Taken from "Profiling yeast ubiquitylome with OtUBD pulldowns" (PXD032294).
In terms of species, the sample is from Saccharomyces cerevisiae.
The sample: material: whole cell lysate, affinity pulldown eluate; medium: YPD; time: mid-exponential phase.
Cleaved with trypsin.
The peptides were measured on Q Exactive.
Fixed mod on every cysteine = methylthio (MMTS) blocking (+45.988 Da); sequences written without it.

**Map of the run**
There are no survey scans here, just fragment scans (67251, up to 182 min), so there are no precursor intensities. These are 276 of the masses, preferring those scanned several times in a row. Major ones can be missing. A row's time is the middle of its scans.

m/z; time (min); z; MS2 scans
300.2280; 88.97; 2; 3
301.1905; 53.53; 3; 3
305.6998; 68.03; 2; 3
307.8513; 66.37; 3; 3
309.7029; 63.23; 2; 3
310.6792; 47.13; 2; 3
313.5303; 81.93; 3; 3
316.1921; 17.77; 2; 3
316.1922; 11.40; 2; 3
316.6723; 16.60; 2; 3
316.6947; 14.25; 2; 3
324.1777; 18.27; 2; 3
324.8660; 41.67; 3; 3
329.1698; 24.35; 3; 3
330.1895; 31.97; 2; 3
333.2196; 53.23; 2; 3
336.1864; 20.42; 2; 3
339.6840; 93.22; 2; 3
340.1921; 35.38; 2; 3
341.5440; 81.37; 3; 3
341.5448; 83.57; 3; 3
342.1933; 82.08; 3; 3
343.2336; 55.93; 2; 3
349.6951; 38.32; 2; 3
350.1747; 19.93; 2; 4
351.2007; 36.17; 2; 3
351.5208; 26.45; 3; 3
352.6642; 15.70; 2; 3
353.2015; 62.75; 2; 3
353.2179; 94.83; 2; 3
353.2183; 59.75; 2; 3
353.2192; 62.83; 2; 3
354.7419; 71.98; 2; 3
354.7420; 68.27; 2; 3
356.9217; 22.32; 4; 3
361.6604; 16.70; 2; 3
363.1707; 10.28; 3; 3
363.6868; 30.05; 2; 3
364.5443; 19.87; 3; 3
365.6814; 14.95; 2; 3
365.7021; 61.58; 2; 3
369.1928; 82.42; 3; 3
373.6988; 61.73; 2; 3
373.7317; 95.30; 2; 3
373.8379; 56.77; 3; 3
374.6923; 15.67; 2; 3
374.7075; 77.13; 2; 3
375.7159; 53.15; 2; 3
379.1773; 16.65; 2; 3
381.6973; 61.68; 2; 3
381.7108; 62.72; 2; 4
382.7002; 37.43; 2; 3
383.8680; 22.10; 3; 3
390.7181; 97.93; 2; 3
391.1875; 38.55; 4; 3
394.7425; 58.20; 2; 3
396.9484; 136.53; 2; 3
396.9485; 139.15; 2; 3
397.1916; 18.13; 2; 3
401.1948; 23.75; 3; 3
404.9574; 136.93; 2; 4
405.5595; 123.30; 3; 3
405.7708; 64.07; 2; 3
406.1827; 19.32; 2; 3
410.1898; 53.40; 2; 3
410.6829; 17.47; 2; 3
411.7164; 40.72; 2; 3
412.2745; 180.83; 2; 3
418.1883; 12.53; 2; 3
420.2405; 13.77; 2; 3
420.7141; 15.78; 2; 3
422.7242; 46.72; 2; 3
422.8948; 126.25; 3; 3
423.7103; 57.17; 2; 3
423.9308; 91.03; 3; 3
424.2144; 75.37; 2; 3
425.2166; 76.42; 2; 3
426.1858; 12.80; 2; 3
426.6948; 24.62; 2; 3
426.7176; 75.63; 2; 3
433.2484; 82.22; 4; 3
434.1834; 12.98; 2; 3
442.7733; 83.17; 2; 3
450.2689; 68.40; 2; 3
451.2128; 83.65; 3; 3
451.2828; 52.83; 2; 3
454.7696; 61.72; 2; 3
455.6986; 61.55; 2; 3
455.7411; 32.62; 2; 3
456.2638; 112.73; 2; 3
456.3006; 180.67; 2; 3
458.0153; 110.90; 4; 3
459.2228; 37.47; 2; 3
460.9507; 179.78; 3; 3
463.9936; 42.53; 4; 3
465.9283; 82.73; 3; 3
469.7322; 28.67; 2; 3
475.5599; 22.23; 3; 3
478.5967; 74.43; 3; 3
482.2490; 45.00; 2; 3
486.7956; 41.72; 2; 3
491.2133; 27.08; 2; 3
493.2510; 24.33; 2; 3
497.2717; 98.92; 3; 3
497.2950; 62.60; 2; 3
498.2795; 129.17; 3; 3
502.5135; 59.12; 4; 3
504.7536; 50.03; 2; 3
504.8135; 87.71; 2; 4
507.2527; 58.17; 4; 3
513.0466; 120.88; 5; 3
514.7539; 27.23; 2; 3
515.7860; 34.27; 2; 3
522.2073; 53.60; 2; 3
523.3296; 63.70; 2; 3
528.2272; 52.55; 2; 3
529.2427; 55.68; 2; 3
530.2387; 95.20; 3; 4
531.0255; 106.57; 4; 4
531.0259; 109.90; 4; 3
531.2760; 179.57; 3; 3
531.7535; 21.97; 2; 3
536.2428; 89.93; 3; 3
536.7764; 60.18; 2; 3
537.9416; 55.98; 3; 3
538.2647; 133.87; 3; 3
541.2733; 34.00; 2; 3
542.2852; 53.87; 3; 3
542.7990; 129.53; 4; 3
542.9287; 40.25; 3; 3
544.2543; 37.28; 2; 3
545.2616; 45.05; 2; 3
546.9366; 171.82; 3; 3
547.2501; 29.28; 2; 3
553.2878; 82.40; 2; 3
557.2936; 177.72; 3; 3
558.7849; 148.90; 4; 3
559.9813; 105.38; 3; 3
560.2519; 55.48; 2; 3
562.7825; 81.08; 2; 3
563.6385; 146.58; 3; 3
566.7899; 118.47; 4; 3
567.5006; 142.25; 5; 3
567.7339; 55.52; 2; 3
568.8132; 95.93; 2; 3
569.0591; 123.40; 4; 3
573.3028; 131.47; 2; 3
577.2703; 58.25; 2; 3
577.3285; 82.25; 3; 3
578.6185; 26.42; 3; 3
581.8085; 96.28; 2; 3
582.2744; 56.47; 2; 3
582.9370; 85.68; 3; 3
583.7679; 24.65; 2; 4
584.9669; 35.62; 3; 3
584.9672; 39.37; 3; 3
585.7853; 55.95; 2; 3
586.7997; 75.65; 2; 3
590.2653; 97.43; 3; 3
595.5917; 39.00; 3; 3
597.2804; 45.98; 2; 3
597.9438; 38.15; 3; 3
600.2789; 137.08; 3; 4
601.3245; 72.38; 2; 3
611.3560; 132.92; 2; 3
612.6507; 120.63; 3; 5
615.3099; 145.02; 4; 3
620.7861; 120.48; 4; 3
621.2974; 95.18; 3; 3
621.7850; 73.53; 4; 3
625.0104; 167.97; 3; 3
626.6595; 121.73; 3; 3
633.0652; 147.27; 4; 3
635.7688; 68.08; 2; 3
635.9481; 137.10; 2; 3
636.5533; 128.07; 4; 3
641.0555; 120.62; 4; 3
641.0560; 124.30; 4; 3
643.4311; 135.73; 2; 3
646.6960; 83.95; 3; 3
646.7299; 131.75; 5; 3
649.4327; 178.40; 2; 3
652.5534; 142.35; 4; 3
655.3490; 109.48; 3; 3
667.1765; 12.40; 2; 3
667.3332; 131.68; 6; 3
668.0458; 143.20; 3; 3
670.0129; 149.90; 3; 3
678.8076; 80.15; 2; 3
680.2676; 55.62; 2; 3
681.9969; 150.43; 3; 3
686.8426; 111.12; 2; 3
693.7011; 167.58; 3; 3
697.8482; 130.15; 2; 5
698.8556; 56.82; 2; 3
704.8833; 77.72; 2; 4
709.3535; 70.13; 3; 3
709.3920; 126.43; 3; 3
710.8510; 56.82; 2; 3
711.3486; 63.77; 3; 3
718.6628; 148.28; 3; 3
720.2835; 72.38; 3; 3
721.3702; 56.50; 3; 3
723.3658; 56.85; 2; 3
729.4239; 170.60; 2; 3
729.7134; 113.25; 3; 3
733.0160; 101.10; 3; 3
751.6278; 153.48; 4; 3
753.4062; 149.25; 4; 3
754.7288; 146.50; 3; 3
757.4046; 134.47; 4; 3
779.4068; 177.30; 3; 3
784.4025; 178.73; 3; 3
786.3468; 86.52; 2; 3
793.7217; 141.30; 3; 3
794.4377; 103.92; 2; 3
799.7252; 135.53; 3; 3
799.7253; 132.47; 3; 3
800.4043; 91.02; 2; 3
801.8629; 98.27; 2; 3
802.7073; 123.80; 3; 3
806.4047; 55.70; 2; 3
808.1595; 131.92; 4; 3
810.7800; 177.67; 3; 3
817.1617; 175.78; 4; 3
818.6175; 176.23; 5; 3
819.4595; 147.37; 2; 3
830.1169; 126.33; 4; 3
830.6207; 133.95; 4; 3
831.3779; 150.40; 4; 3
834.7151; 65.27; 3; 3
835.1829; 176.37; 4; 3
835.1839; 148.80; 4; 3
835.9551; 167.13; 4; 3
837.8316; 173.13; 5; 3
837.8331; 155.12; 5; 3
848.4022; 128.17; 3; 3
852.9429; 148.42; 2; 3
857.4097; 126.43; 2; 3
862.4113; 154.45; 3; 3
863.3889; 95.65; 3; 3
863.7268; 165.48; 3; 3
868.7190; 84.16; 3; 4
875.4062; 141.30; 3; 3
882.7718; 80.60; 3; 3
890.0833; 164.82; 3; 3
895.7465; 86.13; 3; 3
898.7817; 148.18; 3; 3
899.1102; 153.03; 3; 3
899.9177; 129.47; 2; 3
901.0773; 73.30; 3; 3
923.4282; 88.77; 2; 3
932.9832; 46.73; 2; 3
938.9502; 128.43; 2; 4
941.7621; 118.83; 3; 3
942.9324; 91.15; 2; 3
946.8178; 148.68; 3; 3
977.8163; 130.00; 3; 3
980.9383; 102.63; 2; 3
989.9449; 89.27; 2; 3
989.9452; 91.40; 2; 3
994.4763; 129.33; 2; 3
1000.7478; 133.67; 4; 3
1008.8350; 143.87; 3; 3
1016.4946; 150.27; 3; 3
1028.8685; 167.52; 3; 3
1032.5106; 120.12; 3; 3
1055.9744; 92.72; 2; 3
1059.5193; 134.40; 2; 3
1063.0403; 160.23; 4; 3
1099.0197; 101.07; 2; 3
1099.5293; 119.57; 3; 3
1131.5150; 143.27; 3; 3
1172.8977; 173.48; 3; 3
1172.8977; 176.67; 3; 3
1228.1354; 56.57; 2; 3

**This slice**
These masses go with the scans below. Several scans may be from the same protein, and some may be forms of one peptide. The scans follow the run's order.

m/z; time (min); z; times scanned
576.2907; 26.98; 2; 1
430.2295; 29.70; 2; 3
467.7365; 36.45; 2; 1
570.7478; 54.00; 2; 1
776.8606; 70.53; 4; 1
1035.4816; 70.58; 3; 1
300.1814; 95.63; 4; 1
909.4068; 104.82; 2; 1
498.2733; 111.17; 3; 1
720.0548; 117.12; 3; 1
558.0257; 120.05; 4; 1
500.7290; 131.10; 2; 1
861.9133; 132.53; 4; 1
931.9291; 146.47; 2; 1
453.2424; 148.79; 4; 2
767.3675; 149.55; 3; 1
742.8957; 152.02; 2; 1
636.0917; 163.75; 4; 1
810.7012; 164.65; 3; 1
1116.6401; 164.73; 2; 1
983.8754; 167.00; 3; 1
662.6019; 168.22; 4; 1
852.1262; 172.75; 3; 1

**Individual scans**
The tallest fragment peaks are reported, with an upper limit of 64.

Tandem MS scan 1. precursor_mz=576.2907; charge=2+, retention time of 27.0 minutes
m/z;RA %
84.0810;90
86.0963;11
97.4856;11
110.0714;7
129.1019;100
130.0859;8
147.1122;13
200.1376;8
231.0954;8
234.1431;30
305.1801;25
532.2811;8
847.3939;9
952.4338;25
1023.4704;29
Assignment: KANESMSVASK, probability 99%
Fragment ions: 147.11 is y1, 234.14 is y2, 305.18 is y3, 952.43 is y9, 1023.47 is y10, 200.14 is b2, 847.39 is b8, 129.10 is y1-H2O, 130.09 is y1-NH3, 84.08 is K-NH3 immonium

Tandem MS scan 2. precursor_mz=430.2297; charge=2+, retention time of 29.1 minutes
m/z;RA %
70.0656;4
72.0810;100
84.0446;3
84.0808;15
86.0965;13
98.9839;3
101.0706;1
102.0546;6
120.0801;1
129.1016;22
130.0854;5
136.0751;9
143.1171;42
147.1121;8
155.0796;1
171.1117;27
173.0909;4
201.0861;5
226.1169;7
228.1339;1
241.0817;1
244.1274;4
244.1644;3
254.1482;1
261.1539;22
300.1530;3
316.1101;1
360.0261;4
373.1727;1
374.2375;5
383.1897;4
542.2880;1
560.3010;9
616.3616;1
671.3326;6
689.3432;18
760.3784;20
Assignment: VAEEGINK, probability 99%
Fragment ions: 147.11 is y1, 261.15 is y2, 374.24 is y3, 560.30 is y5, 689.34 is y6, 760.38 is y7, 171.11 is b2, 300.15 is b3, 129.10 is y1-H2O, 130.09 is y1-NH3, 244.13 is y2-NH3, 542.29 is y5-H2O, 671.33 is y6-H2O, 143.12 is a2, 173.09 is AE-CO internal, 201.09 is AE internal, 228.13 is IN internal, 316.11 is EEG internal, 72.08 is V immonium, 84.04 is E-H2O immonium, 84.08 is K-NH3 immonium, 86.10 is L/I immonium, 102.05 is E immonium

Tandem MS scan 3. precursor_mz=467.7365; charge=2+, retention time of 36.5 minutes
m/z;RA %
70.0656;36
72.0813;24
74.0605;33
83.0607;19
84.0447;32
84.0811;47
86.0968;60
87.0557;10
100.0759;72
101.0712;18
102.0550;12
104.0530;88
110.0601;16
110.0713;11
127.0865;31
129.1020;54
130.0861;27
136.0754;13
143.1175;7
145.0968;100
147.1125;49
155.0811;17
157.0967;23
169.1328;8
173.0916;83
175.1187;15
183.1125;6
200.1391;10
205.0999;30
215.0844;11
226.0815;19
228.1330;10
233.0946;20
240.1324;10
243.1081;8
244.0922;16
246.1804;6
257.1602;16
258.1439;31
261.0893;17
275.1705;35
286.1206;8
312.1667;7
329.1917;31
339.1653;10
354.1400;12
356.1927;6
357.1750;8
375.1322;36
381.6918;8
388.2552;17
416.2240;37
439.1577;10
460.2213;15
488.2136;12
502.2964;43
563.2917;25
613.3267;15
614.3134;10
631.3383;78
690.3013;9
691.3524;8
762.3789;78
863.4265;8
Assignment: ATMENIQK, probability 99%
Fragment ions: 147.11 is y1, 275.17 is y2, 388.26 is y3, 502.30 is y4, 631.34 is y5, 762.38 is y6, 381.69 is y6++, 863.43 is y7, 173.09 is b2, 129.10 is y1-H2O, 130.09 is y1-NH3, 257.16 is y2-H2O, 258.14 is y2-NH3, 613.33 is y5-H2O, 614.31 is y5-NH3, 155.08 is b2-H2O, 286.12 is b3-H2O, 145.10 is a2, 200.14 is NI-CO internal, 205.10 is TM-CO internal, 215.08 is TM-H2O internal, 226.08 is EN-H2O internal, 228.13 is NI internal, 233.09 is TM internal, 244.09 is EN internal, 261.09 is ME internal, 339.17 is ENI-H2O internal, 356.19 is NIQ internal, 357.18 is ENI internal, 375.13 is MEN internal, 488.21 is MENI internal, 74.06 is T immonium, 84.04 is E-H2O immonium, 84.08 is K-NH3 immonium, 86.10 is L/I immonium, 87.06 is N immonium, 101.07 is Q immonium, 102.06 is E immonium, 104.05 is M immonium

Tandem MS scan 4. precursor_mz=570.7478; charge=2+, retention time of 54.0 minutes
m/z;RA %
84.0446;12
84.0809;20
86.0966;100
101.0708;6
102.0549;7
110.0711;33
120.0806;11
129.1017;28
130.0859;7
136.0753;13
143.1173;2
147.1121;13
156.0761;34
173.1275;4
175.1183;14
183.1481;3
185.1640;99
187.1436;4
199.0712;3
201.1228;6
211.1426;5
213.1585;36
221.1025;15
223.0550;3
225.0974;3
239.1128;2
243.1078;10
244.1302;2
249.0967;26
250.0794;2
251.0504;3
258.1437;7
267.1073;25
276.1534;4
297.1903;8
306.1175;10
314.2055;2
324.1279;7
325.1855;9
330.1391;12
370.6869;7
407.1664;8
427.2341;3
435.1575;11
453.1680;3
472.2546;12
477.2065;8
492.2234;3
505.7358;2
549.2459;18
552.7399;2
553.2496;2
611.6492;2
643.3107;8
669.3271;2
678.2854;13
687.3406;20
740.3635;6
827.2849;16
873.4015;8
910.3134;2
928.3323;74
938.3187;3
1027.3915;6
Assignment: LVTCEGSEEK, probability 99%
Fragment ions: 147.11 is y1, 276.15 is y2, 492.22 is y4, 549.25 is y5, 678.29 is y6, 827.28 is y7, 928.33 is y8, 1027.39 is y9, 213.16 is b2, 314.21 is b3, 129.10 is y1-H2O, 130.09 is y1-NH3, 258.14 is y2-H2O, 910.31 is y8-H2O, 185.16 is a2, 173.13 is VT-CO internal, 201.12 is VT internal, 223.06 is TC-CO internal, 251.05 is TC internal, 84.04 is E-H2O immonium, 84.08 is K-NH3 immonium, 86.10 is L/I immonium, 102.05 is E immonium

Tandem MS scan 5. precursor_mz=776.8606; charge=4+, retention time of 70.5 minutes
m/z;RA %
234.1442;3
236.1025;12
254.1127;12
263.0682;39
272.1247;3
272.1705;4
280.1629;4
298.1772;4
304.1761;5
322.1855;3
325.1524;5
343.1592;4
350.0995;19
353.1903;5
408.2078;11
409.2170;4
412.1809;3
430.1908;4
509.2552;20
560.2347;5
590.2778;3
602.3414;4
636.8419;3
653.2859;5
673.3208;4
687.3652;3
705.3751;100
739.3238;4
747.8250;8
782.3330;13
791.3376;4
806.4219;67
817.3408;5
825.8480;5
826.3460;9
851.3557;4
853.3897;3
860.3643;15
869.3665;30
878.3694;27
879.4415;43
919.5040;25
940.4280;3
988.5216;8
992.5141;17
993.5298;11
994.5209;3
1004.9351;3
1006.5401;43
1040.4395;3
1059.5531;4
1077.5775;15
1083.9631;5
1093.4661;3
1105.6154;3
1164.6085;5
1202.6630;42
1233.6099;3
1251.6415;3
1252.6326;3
Assignment: HALSEDSISHTGN[Deamidated]GSSSSPSSASLTPVTSSSK picked at isotope +1, probability 90%
Fragment ions: 234.14 is y2, 408.21 is y4, 509.26 is y5, 705.38 is y7, 353.19 is y7++, 806.42 is y8, 919.50 is y9, 1006.54 is y10, 1077.58 is y11, 1164.61 is y12, 1251.64 is y13, 322.19 is b3, 409.22 is b4, 653.29 is b6, 940.43 is b9, 747.83 is b15++, 791.34 is b16++, 878.37 is b18++, 687.37 is y7-H2O, 988.52 is y10-H2O, 1059.55 is y11-H2O, 304.18 is b3-H2O, 782.33 is b16-H2O++, 825.85 is b17-H2O++, 826.35 is b17-NH3++, 869.37 is b18-H2O++, 1004.94 is b21-H2O++, 1040.44 is b22-H2O++, 1083.96 is b23-H2O++, 254.11 is SSP-H2O internal, 272.12 is SSP internal, 280.16 is TPV-H2O internal, 298.18 is TPV internal, 343.16 is PSSA internal, 430.19 is PSSAS internal

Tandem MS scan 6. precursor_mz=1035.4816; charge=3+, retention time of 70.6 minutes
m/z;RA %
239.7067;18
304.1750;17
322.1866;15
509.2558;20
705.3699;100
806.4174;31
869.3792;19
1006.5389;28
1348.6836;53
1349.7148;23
Assignment: HALSEDSISHTGN[Deamidated]GSSSSPSSASLTPVTSSSK picked at isotope +1, probability 60%
Fragment ions: 509.26 is y5, 705.37 is y7, 806.42 is y8, 1006.54 is y10, 1348.68 is y14, 322.19 is b3, 304.18 is b3-H2O, 869.38 is b18-H2O++

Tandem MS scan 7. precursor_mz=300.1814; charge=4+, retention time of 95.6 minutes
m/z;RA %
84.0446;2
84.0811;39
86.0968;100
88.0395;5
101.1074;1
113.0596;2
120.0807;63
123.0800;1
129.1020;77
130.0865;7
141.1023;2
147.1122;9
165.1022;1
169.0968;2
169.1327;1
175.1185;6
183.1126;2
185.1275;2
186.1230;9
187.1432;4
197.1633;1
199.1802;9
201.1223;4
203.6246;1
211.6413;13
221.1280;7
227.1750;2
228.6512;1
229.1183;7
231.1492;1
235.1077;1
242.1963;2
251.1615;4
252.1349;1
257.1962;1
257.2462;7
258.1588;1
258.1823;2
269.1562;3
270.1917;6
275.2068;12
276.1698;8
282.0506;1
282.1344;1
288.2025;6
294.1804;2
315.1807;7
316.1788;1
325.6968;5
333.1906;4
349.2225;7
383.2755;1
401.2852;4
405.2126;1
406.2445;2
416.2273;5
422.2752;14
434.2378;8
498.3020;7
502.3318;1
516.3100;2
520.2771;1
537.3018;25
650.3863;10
Assignment: GKFTLLDFKK picked at isotope +1, probability 99%
Fragment ions: 147.11 is y1, 275.21 is y2, 422.28 is y3, 211.64 is y3++, 537.30 is y4, 269.16 is y4++, 650.39 is y5, 325.70 is y5++, 186.12 is b2, 333.19 is b3, 434.24 is b4, 129.10 is y1-H2O, 130.09 is y1-NH3, 257.20 is y2-H2O, 258.18 is y2-NH3, 520.28 is y4-NH3, 169.10 is b2-NH3, 315.18 is b3-H2O, 416.23 is b4-H2O, 406.24 is a4, 199.18 is LL-CO internal, 201.12 is LD-CO internal, 227.18 is LL internal, 229.12 is LD internal, 276.17 is KF internal, 84.08 is K-NH3 immonium, 86.10 is L/I immonium, 88.04 is D immonium, 101.11 is K immonium, 120.08 is F immonium

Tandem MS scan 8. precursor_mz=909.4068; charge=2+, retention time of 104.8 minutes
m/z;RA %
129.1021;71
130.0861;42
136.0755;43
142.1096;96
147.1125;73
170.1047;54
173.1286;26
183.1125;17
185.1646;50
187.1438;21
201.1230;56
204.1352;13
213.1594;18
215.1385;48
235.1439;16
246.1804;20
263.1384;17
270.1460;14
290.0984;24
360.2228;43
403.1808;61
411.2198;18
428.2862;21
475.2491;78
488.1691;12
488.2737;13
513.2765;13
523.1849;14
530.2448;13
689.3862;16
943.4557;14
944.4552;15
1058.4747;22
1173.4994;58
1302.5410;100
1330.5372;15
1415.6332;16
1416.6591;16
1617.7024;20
Assignment: ISSDIEDDFEQQYTK, probability 99%
Fragment ions: 147.11 is y1, 411.22 is y3, 943.46 is y7, 1058.47 is y8, 1173.50 is y9, 1302.54 is y10, 1415.63 is y11, 1617.70 is y13, 201.12 is b2, 403.18 is b4, 129.10 is y1-H2O, 130.09 is y1-NH3, 183.11 is b2-H2O, 270.15 is b3-H2O, 173.13 is a2, 290.10 is SSD internal, 136.08 is Y immonium, 944.46 is y7 M+1

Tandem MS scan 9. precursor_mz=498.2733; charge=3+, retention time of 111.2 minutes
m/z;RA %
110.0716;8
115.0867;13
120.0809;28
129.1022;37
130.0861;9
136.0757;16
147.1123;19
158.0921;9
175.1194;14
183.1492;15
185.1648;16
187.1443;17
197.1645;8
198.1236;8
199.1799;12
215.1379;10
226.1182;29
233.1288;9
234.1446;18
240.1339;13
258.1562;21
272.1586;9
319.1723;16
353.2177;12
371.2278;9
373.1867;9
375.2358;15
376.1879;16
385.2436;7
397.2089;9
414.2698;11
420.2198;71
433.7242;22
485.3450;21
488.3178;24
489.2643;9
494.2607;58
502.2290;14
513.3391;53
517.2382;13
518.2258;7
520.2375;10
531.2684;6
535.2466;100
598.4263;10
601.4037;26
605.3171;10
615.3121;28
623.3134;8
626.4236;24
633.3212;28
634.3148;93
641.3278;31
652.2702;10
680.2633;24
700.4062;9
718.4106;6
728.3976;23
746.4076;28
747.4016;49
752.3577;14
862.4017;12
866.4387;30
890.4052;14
Assignment: EKFDIIIVDTSGR, probability 99%
Fragment ions: 175.12 is y1, 319.17 is y3, 420.22 is y4, 535.25 is y5, 634.31 is y6, 747.40 is y7, 520.24 is b4, 633.32 is b5, 746.41 is b6, 158.09 is y1-NH3, 517.24 is y5-H2O, 240.13 is b2-H2O, 502.23 is b4-H2O, 615.31 is b5-H2O, 728.40 is b6-H2O, 718.41 is a6, 376.19 is FDI internal, 120.08 is F immonium

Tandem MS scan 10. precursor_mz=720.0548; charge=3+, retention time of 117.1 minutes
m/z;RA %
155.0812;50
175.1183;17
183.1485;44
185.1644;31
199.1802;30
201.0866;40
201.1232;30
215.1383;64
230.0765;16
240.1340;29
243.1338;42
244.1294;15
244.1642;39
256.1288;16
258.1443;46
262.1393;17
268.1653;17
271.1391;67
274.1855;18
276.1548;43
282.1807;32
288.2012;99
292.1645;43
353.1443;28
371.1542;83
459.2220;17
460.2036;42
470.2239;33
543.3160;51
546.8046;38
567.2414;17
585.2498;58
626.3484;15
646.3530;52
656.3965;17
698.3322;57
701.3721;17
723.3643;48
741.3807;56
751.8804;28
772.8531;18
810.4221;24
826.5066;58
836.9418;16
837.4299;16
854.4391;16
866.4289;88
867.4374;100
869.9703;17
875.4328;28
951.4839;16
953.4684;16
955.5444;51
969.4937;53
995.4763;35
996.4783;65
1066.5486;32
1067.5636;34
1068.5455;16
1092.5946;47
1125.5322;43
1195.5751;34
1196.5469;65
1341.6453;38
Assignment: GAYKEYIAGIHEGLLGPIEK, probability 90%
Fragment ions: 276.15 is y2, 543.32 is y5, 656.40 is y6, 826.51 is y8, 955.54 is y9, 1092.59 is y10, 546.80 is y10++, 869.97 is y16++, 953.47 is b9, 1066.55 is b10, 751.88 is b14++, 836.94 is b16++, 258.14 is y2-H2O

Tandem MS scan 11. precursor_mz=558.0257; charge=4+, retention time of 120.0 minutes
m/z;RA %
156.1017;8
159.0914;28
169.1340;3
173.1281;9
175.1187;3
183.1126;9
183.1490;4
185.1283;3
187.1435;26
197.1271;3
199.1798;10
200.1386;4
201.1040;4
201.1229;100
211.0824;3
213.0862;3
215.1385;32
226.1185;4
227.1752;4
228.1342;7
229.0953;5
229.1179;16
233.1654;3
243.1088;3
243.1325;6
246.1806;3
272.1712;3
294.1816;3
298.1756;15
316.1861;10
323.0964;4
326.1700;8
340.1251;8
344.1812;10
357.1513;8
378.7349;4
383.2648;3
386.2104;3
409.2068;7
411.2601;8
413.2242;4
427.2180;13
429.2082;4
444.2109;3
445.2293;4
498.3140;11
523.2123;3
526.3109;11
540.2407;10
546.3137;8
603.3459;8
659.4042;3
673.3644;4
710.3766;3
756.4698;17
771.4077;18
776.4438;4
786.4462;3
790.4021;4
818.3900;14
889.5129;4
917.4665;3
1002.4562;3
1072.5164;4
Assignment: DIDLAKDEEKDWPQNWVK, probability 90%
Fragment ions: 246.18 is y2, 771.41 is y6, 386.21 is y6++, 1072.52 is y8, 229.12 is b2, 201.12 is a2, 444.21 is AKDE internal, 159.09 is W immonium

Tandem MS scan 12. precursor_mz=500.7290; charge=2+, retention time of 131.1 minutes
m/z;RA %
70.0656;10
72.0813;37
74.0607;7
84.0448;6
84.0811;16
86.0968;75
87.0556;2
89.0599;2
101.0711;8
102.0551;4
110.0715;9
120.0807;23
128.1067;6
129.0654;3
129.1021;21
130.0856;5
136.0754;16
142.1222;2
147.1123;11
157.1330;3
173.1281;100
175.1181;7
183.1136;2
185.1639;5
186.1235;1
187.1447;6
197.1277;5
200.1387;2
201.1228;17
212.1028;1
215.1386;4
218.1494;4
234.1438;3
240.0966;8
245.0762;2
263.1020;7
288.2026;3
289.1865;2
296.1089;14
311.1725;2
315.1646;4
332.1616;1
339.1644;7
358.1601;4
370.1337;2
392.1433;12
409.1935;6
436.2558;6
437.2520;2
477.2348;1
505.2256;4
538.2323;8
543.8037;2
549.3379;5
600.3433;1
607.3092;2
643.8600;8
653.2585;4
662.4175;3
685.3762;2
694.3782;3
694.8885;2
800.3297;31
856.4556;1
Assignment: TVFDELCK, probability 99%
Fragment ions: 147.11 is y1, 296.11 is y2, 409.19 is y3, 538.23 is y4, 653.26 is y5, 800.33 is y6, 201.12 is b2, 129.10 is y1-H2O, 130.09 is y1-NH3, 183.11 is b2-H2O, 74.06 is a1, 173.13 is a2, 245.08 is DE internal, 263.10 is FD internal, 358.16 is DEL internal, 392.14 is FDE internal, 505.23 is FDEL internal, 72.08 is V immonium, 84.04 is E-H2O immonium, 84.08 is K-NH3 immonium, 86.10 is L/I immonium, 102.06 is E immonium, 120.08 is F immonium

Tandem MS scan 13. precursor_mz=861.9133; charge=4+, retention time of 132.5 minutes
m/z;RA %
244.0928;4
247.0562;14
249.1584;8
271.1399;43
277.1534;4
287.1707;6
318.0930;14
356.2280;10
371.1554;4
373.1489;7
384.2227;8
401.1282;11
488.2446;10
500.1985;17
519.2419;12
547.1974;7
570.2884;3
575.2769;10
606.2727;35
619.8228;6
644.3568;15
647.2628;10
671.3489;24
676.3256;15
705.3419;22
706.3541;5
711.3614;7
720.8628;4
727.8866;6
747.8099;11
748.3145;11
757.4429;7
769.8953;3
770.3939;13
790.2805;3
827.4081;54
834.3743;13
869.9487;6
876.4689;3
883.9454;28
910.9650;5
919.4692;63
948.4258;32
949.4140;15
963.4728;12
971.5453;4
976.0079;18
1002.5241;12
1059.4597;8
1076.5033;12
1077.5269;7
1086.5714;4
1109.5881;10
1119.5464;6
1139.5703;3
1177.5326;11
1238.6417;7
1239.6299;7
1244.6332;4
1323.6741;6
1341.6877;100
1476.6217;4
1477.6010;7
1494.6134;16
Assignment: YVAGARPWTHVSNVDIALPCATQNEVSGDEAK, probability 90%
Fragment ions: 519.24 is y5, 606.27 is y6, 705.34 is y7, 834.37 is y8, 948.43 is y9, 1177.53 is y11, 1494.61 is y14, 747.81 is y14++, 1002.52 is b9, 1139.57 is b10, 570.29 is b10++, 1238.64 is b11, 619.82 is b11++, 769.90 is b14++, 827.41 is b15++, 883.95 is b16++, 919.47 is b17++, 976.01 is b18++, 1059.46 is y10-NH3, 1476.62 is y14-H2O, 1477.60 is y14-NH3, 711.36 is b13-H2O++, 910.97 is b17-NH3++, 244.09 is NE internal, 247.06 is PC internal, 318.09 is PCA internal, 547.20 is PCATQ internal, 748.31 is y14++ M+1

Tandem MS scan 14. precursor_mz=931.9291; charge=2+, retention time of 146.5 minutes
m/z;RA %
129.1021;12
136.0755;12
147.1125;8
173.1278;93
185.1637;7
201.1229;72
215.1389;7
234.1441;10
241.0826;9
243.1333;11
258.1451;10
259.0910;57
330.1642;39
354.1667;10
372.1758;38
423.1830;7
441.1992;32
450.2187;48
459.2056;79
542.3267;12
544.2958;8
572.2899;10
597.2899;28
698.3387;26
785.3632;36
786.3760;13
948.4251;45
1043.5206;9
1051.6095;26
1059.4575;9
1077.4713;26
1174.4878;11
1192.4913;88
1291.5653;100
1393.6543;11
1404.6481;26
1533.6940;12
Assignment: SLEEIVDEYSTFSESK, probability 99%
Fragment ions: 147.11 is y1, 234.14 is y2, 450.22 is y4, 597.29 is y5, 698.34 is y6, 785.36 is y7, 948.43 is y8, 1077.47 is y9, 1192.49 is y10, 1291.57 is y11, 1404.65 is y12, 1533.69 is y13, 201.12 is b2, 330.16 is b3, 459.21 is b4, 572.29 is b5, 786.38 is b7, 129.10 is y1-H2O, 1059.46 is y9-H2O, 1174.49 is y10-H2O, 441.20 is b4-H2O, 173.13 is a2, 544.30 is a5, 215.14 is LE-CO internal, 241.08 is EE-H2O internal, 243.13 is LE internal, 259.09 is EE internal, 354.17 is LEE-H2O internal, 372.18 is LEE internal, 423.18 is STFS internal, 136.08 is Y immonium

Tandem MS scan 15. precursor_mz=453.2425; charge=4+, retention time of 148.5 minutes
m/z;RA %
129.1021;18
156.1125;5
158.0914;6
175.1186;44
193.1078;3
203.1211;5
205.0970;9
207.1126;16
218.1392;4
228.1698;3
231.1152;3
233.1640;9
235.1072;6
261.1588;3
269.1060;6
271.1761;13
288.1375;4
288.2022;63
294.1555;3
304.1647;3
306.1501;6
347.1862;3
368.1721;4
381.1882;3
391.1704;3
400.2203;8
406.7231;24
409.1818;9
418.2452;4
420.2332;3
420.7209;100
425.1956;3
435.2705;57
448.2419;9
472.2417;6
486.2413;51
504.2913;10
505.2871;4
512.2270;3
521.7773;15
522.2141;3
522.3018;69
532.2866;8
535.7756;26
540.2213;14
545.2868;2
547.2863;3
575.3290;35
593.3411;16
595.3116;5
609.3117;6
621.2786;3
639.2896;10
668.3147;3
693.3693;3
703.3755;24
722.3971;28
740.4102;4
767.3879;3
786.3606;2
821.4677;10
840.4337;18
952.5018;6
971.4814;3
Assignment: FSSAKEPIDNKGTFIR, probability 90%
Fragment ions: 175.12 is y1, 288.20 is y2, 435.27 is y3, 218.14 is y3++, 593.34 is y5, 418.25 is y7++, 235.11 is b2, 609.31 is b11++, 158.09 is y1-NH3, 271.18 is y2-NH3, 575.33 is y5-H2O, 207.11 is a2

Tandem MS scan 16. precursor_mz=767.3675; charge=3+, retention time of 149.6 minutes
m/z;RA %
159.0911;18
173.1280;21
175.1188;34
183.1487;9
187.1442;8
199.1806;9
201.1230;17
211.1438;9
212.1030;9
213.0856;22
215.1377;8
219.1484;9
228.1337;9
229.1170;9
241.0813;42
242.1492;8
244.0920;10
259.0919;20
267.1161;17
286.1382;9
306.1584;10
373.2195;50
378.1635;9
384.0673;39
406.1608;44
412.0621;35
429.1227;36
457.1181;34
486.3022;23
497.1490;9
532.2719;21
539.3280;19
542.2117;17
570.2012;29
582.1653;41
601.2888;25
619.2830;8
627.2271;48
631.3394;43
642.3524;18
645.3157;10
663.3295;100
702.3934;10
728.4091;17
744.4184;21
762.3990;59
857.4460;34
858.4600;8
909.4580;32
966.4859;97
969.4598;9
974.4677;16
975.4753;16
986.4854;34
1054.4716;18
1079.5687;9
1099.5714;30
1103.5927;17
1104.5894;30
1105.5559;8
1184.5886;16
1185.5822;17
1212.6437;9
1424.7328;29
Assignment: [Acetyl]-SEFLNENPDILEENQLPTR, probability 90%
Fragment ions: 175.12 is y1, 373.22 is y3, 486.30 is y4, 728.41 is y6, 857.45 is y7, 986.49 is y8, 1099.57 is y9, 1212.64 is y10, 1424.73 is y12, 259.09 is b2, 406.16 is b3, 969.46 is y8-NH3, 241.08 is b2-H2O, 378.16 is a3

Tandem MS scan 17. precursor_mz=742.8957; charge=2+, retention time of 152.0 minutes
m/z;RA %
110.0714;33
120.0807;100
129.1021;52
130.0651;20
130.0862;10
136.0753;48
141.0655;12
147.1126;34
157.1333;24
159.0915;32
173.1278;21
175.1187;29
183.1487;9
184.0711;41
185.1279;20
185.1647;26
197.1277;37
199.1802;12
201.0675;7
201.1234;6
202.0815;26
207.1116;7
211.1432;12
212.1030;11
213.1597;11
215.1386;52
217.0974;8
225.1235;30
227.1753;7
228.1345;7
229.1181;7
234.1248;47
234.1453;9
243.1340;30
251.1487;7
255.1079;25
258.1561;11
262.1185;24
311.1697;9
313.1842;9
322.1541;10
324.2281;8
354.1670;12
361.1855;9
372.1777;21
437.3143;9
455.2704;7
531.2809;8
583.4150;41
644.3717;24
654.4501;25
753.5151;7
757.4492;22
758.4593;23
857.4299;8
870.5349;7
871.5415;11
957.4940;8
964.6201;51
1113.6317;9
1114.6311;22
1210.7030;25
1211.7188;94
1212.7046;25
Assignment: ELECPNVAPILIK, probability 99%
Fragment ions: 147.11 is y1, 583.42 is y5, 654.45 is y6, 753.52 is y7, 964.62 is y9, 1113.63 is y10, 243.13 is b2, 372.18 is b3, 129.10 is y1-H2O, 130.09 is y1-NH3, 225.12 is b2-H2O, 354.17 is b3-H2O, 215.14 is a2, 311.17 is PNV internal, 324.23 is PIL internal, 437.31 is PILI internal

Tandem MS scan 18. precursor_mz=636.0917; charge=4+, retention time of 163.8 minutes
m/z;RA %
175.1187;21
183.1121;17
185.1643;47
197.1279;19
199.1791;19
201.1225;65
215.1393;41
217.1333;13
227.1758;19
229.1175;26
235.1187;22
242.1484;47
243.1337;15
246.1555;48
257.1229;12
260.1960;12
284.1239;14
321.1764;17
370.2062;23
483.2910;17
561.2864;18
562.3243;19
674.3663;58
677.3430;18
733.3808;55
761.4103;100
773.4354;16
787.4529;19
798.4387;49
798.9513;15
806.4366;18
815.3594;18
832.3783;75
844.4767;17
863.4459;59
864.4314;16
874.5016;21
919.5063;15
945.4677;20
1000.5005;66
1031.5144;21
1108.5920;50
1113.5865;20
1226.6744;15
Assignment: MKESVQEIIQQLIHSVDLQSSK picked at isotope +1, probability 90%
Fragment ions: 321.18 is y3, 562.32 is y5, 677.34 is y6, 863.45 is y8, 1000.50 is y9, 1113.59 is y10, 1226.67 is y11, 798.44 is y14++, 919.51 is y16++, 832.38 is b7, 945.47 is b8, 733.38 is y13-NH3++, 815.36 is b7-NH3, 370.21 is IQQ internal, 483.29 is IIQQ internal

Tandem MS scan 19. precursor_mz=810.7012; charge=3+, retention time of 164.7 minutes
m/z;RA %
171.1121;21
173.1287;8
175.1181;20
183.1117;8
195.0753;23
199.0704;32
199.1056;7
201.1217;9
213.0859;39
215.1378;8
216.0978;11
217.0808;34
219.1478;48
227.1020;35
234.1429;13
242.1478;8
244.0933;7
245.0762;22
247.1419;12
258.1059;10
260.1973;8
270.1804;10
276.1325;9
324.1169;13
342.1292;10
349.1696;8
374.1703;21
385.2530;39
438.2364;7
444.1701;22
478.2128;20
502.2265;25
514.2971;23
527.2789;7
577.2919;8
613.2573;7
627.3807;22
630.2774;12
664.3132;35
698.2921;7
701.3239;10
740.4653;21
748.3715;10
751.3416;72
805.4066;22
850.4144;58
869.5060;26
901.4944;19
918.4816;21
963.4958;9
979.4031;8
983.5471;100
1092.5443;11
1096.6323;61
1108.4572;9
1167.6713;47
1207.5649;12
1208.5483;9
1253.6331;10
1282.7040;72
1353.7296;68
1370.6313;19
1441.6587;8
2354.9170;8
Assignment: [Acetyl]-TSEPEFQQAYDEIVSSVEDSK, probability 99%
Fragment ions: 234.14 is y2, 349.17 is y3, 478.21 is y4, 577.29 is y5, 664.31 is y6, 751.34 is y7, 850.41 is y8, 963.50 is y9, 1092.54 is y10, 1207.56 is y11, 1370.63 is y12, 1441.66 is y13, 213.09 is b2-H2O, 342.13 is b3-H2O, 374.17 is PEF internal, 502.23 is PEFQ internal, 701.32 is PEFQQA internal

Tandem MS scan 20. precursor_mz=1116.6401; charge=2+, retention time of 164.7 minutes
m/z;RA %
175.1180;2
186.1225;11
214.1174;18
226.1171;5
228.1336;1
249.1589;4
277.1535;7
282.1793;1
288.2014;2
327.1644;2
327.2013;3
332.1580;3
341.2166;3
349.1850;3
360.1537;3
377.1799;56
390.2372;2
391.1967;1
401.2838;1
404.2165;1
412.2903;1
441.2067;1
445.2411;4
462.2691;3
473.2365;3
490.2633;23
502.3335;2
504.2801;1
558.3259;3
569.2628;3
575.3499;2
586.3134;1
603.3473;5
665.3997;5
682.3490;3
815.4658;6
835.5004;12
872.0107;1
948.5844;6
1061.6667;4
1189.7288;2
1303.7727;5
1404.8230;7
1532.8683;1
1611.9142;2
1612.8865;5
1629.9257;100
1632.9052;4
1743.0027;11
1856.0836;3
Assignment: NVYLLPQTNQLLGLYTIIR, probability 99%
Fragment ions: 175.12 is y1, 288.20 is y2, 401.28 is y3, 502.33 is y4, 665.40 is y5, 835.50 is y7, 948.58 is y8, 1061.67 is y9, 1189.73 is y10, 1303.77 is y11, 1404.82 is y12, 1532.87 is y13, 1629.93 is y14, 815.47 is y14++, 1743.00 is y15, 872.01 is y15++, 1856.08 is y16, 214.12 is b2, 377.18 is b3, 490.26 is b4, 603.35 is b5, 1611.91 is y14-H2O, 1612.89 is y14-NH3, 360.15 is b3-NH3, 473.24 is b4-NH3, 186.12 is a2, 349.19 is a3, 462.27 is a4, 575.35 is a5, 226.12 is PQ internal, 249.16 is YL-CO internal, 277.15 is YL internal, 327.16 is PQT internal, 390.24 is YLL internal, 441.21 is PQTN internal, 569.26 is PQTNQ internal, 682.35 is PQTNQL internal

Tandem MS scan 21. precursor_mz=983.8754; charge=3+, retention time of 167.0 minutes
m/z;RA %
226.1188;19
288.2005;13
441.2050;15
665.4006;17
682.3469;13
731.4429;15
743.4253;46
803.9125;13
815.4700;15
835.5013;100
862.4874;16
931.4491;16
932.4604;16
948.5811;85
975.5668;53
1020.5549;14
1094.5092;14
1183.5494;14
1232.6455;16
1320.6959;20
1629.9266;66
Compared with scan 20, this peptide measures about 717.34 Da heavier. Shared peaks include that scan's y2, y5, y7, y8, y14 and y14++. Moved by the same mass: scan 20's b2 to 931.45 (b8 here), b3 to 1094.51 (b9 here), b5 to 1320.70 (b11 here).
Assignment: [Acetyl]-SSEPFKNVYLLPQTNQLLGLYTIIR, probability 90%
Fragment ions: 288.20 is y2, 665.40 is y5, 835.50 is y7, 948.58 is y8, 1629.93 is y14, 815.47 is y14++, 931.45 is b8, 1094.51 is b9, 1320.70 is b11, 226.12 is PQ internal, 441.21 is PQTN internal, 682.35 is PQTNQL internal, 932.46 is b8 M+1

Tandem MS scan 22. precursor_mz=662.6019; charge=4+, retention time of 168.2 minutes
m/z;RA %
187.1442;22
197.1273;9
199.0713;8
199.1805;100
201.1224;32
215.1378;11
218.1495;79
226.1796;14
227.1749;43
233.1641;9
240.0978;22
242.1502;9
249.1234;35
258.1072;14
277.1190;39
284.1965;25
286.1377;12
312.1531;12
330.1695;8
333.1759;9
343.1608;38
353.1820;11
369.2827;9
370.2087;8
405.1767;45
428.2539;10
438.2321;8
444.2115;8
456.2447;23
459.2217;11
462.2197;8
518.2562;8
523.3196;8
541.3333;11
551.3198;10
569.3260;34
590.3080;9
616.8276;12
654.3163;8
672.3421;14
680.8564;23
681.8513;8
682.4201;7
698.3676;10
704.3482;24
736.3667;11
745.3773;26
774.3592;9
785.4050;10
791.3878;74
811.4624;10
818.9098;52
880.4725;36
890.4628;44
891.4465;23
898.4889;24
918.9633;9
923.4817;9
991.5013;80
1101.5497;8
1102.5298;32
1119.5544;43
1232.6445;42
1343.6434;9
Assignment: LLGIGDIESLFEQLQTVSNKEDAK, probability 99%
Fragment ions: 218.15 is y2, 333.18 is y3, 462.22 is y4, 590.31 is y5, 704.35 is y6, 791.39 is y7, 890.46 is y8, 991.50 is y9, 1119.55 is y10, 1232.64 is y11, 616.83 is y11++, 680.86 is y12++, 745.38 is y13++, 818.91 is y14++, 918.96 is y16++, 227.17 is b2, 284.20 is b3, 569.33 is b6, 682.42 is b7, 811.46 is b8, 898.49 is b9, 201.12 is y2-NH3, 444.21 is y4-H2O, 774.36 is y7-NH3, 1101.55 is y10-H2O, 1102.53 is y10-NH3, 672.34 is y12-NH3++, 736.37 is y13-H2O++, 551.32 is b6-H2O, 880.47 is b9-H2O, 199.18 is a2, 541.33 is a6, 240.10 is EQ-H2O internal, 242.15 is QL internal, 249.12 is FE-CO internal, 258.11 is EQ internal, 277.12 is FE internal, 286.14 is IGD internal, 343.16 is GIGD internal, 370.21 is QLQ internal, 405.18 is FEQ internal, 459.22 is SNKE internal, 518.26 is LFEQ internal

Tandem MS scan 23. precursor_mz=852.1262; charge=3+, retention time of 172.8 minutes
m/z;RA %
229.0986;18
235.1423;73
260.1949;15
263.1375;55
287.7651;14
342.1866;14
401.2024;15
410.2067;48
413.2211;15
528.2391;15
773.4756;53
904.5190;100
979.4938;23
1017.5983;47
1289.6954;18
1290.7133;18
Assignment: YVFLLDPMLATGGSAIMATEVLIK picked at isotope +1, probability 90%
Fragment ions: 260.19 is y2, 773.48 is y7, 904.52 is y8, 1017.60 is y9, 1289.70 is y13, 263.14 is b2, 410.21 is b3, 979.49 is b8, 235.14 is a2, 229.10 is PM internal, 342.19 is PML internal, 401.20 is ATEV internal, 413.22 is PMLA internal

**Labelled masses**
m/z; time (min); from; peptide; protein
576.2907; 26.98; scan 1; KANESMSVASK; PIC2
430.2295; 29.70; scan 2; VAEEGINK; SRP54
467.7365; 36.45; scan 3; ATMENIQK; SRP54
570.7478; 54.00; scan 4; LVTCEGSEEK; SRP54
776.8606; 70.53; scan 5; HALSEDSISHTGN[Deamidated]GSSSSPSSASLTPVTSSSK picked at isotope +1; BUL1
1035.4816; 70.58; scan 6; HALSEDSISHTGN[Deamidated]GSSSSPSSASLTPVTSSSK picked at isotope +1 (uncertain); BUL1, if the peptide is right
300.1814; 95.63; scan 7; GKFTLLDFKK picked at isotope +1; SRP54
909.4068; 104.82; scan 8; ISSDIEDDFEQQYTK; IRC8
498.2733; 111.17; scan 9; EKFDIIIVDTSGR; SRP54
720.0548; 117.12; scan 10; GAYKEYIAGIHEGLLGPIEK; TIM54
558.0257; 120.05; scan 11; DIDLAKDEEKDWPQNWVK; TIM54
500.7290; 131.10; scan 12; TVFDELCK; SRP54
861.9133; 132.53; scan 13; YVAGARPWTHVSNVDIALPCATQNEVSGDEAK; GDH3
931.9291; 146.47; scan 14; SLEEIVDEYSTFSESK; GDH3
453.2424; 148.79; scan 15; FSSAKEPIDNKGTFIR; YNL108C
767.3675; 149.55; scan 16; [Acetyl]-SEFLNENPDILEENQLPTR; YHR122W
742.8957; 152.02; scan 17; ELECPNVAPILIK; DCK1
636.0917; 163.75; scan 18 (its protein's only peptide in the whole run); MKESVQEIIQQLIHSVDLQSSK picked at isotope +1; OPI3 (rests on one peptide)
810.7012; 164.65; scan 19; [Acetyl]-TSEPEFQQAYDEIVSSVEDSK; GDH3
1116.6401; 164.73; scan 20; NVYLLPQTNQLLGLYTIIR; FUR1
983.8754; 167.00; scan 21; [Acetyl]-SSEPFKNVYLLPQTNQLLGLYTIIR; FUR1
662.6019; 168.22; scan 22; LLGIGDIESLFEQLQTVSNKEDAK; SRP54
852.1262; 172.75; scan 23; YVFLLDPMLATGGSAIMATEVLIK picked at isotope +1; FUR1

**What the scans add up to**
- Scans 2, 3, 4, 7, 9, 12 and 22: 7 peptides of Signal recognition particle subunit SRP54 (SRP54, P20424). These scans cover residues 83-100, 179-186, 190-202 and 302-343 of its 541 residues.
- Scans 10 and 11: 2 peptides of Mitochondrial import inner membrane translocase subunit TIM54 (TIM54, P47045). These scans cover residues 246-265 and 423-440 of its 478 residues.
- Scans 13, 14 and 19: 3 peptides of NADP-specific glutamate dehydrogenase 2 (GDH3, P39708). These scans cover residues 2-22, 277-292 and 295-326 of its 457 residues.
- Scans 20, 21 and 23: 3 peptides of Uracil phosphoribosyltransferase (FUR1, P18562). These scans cover residues 2-26 and 132-155 of its 216 residues.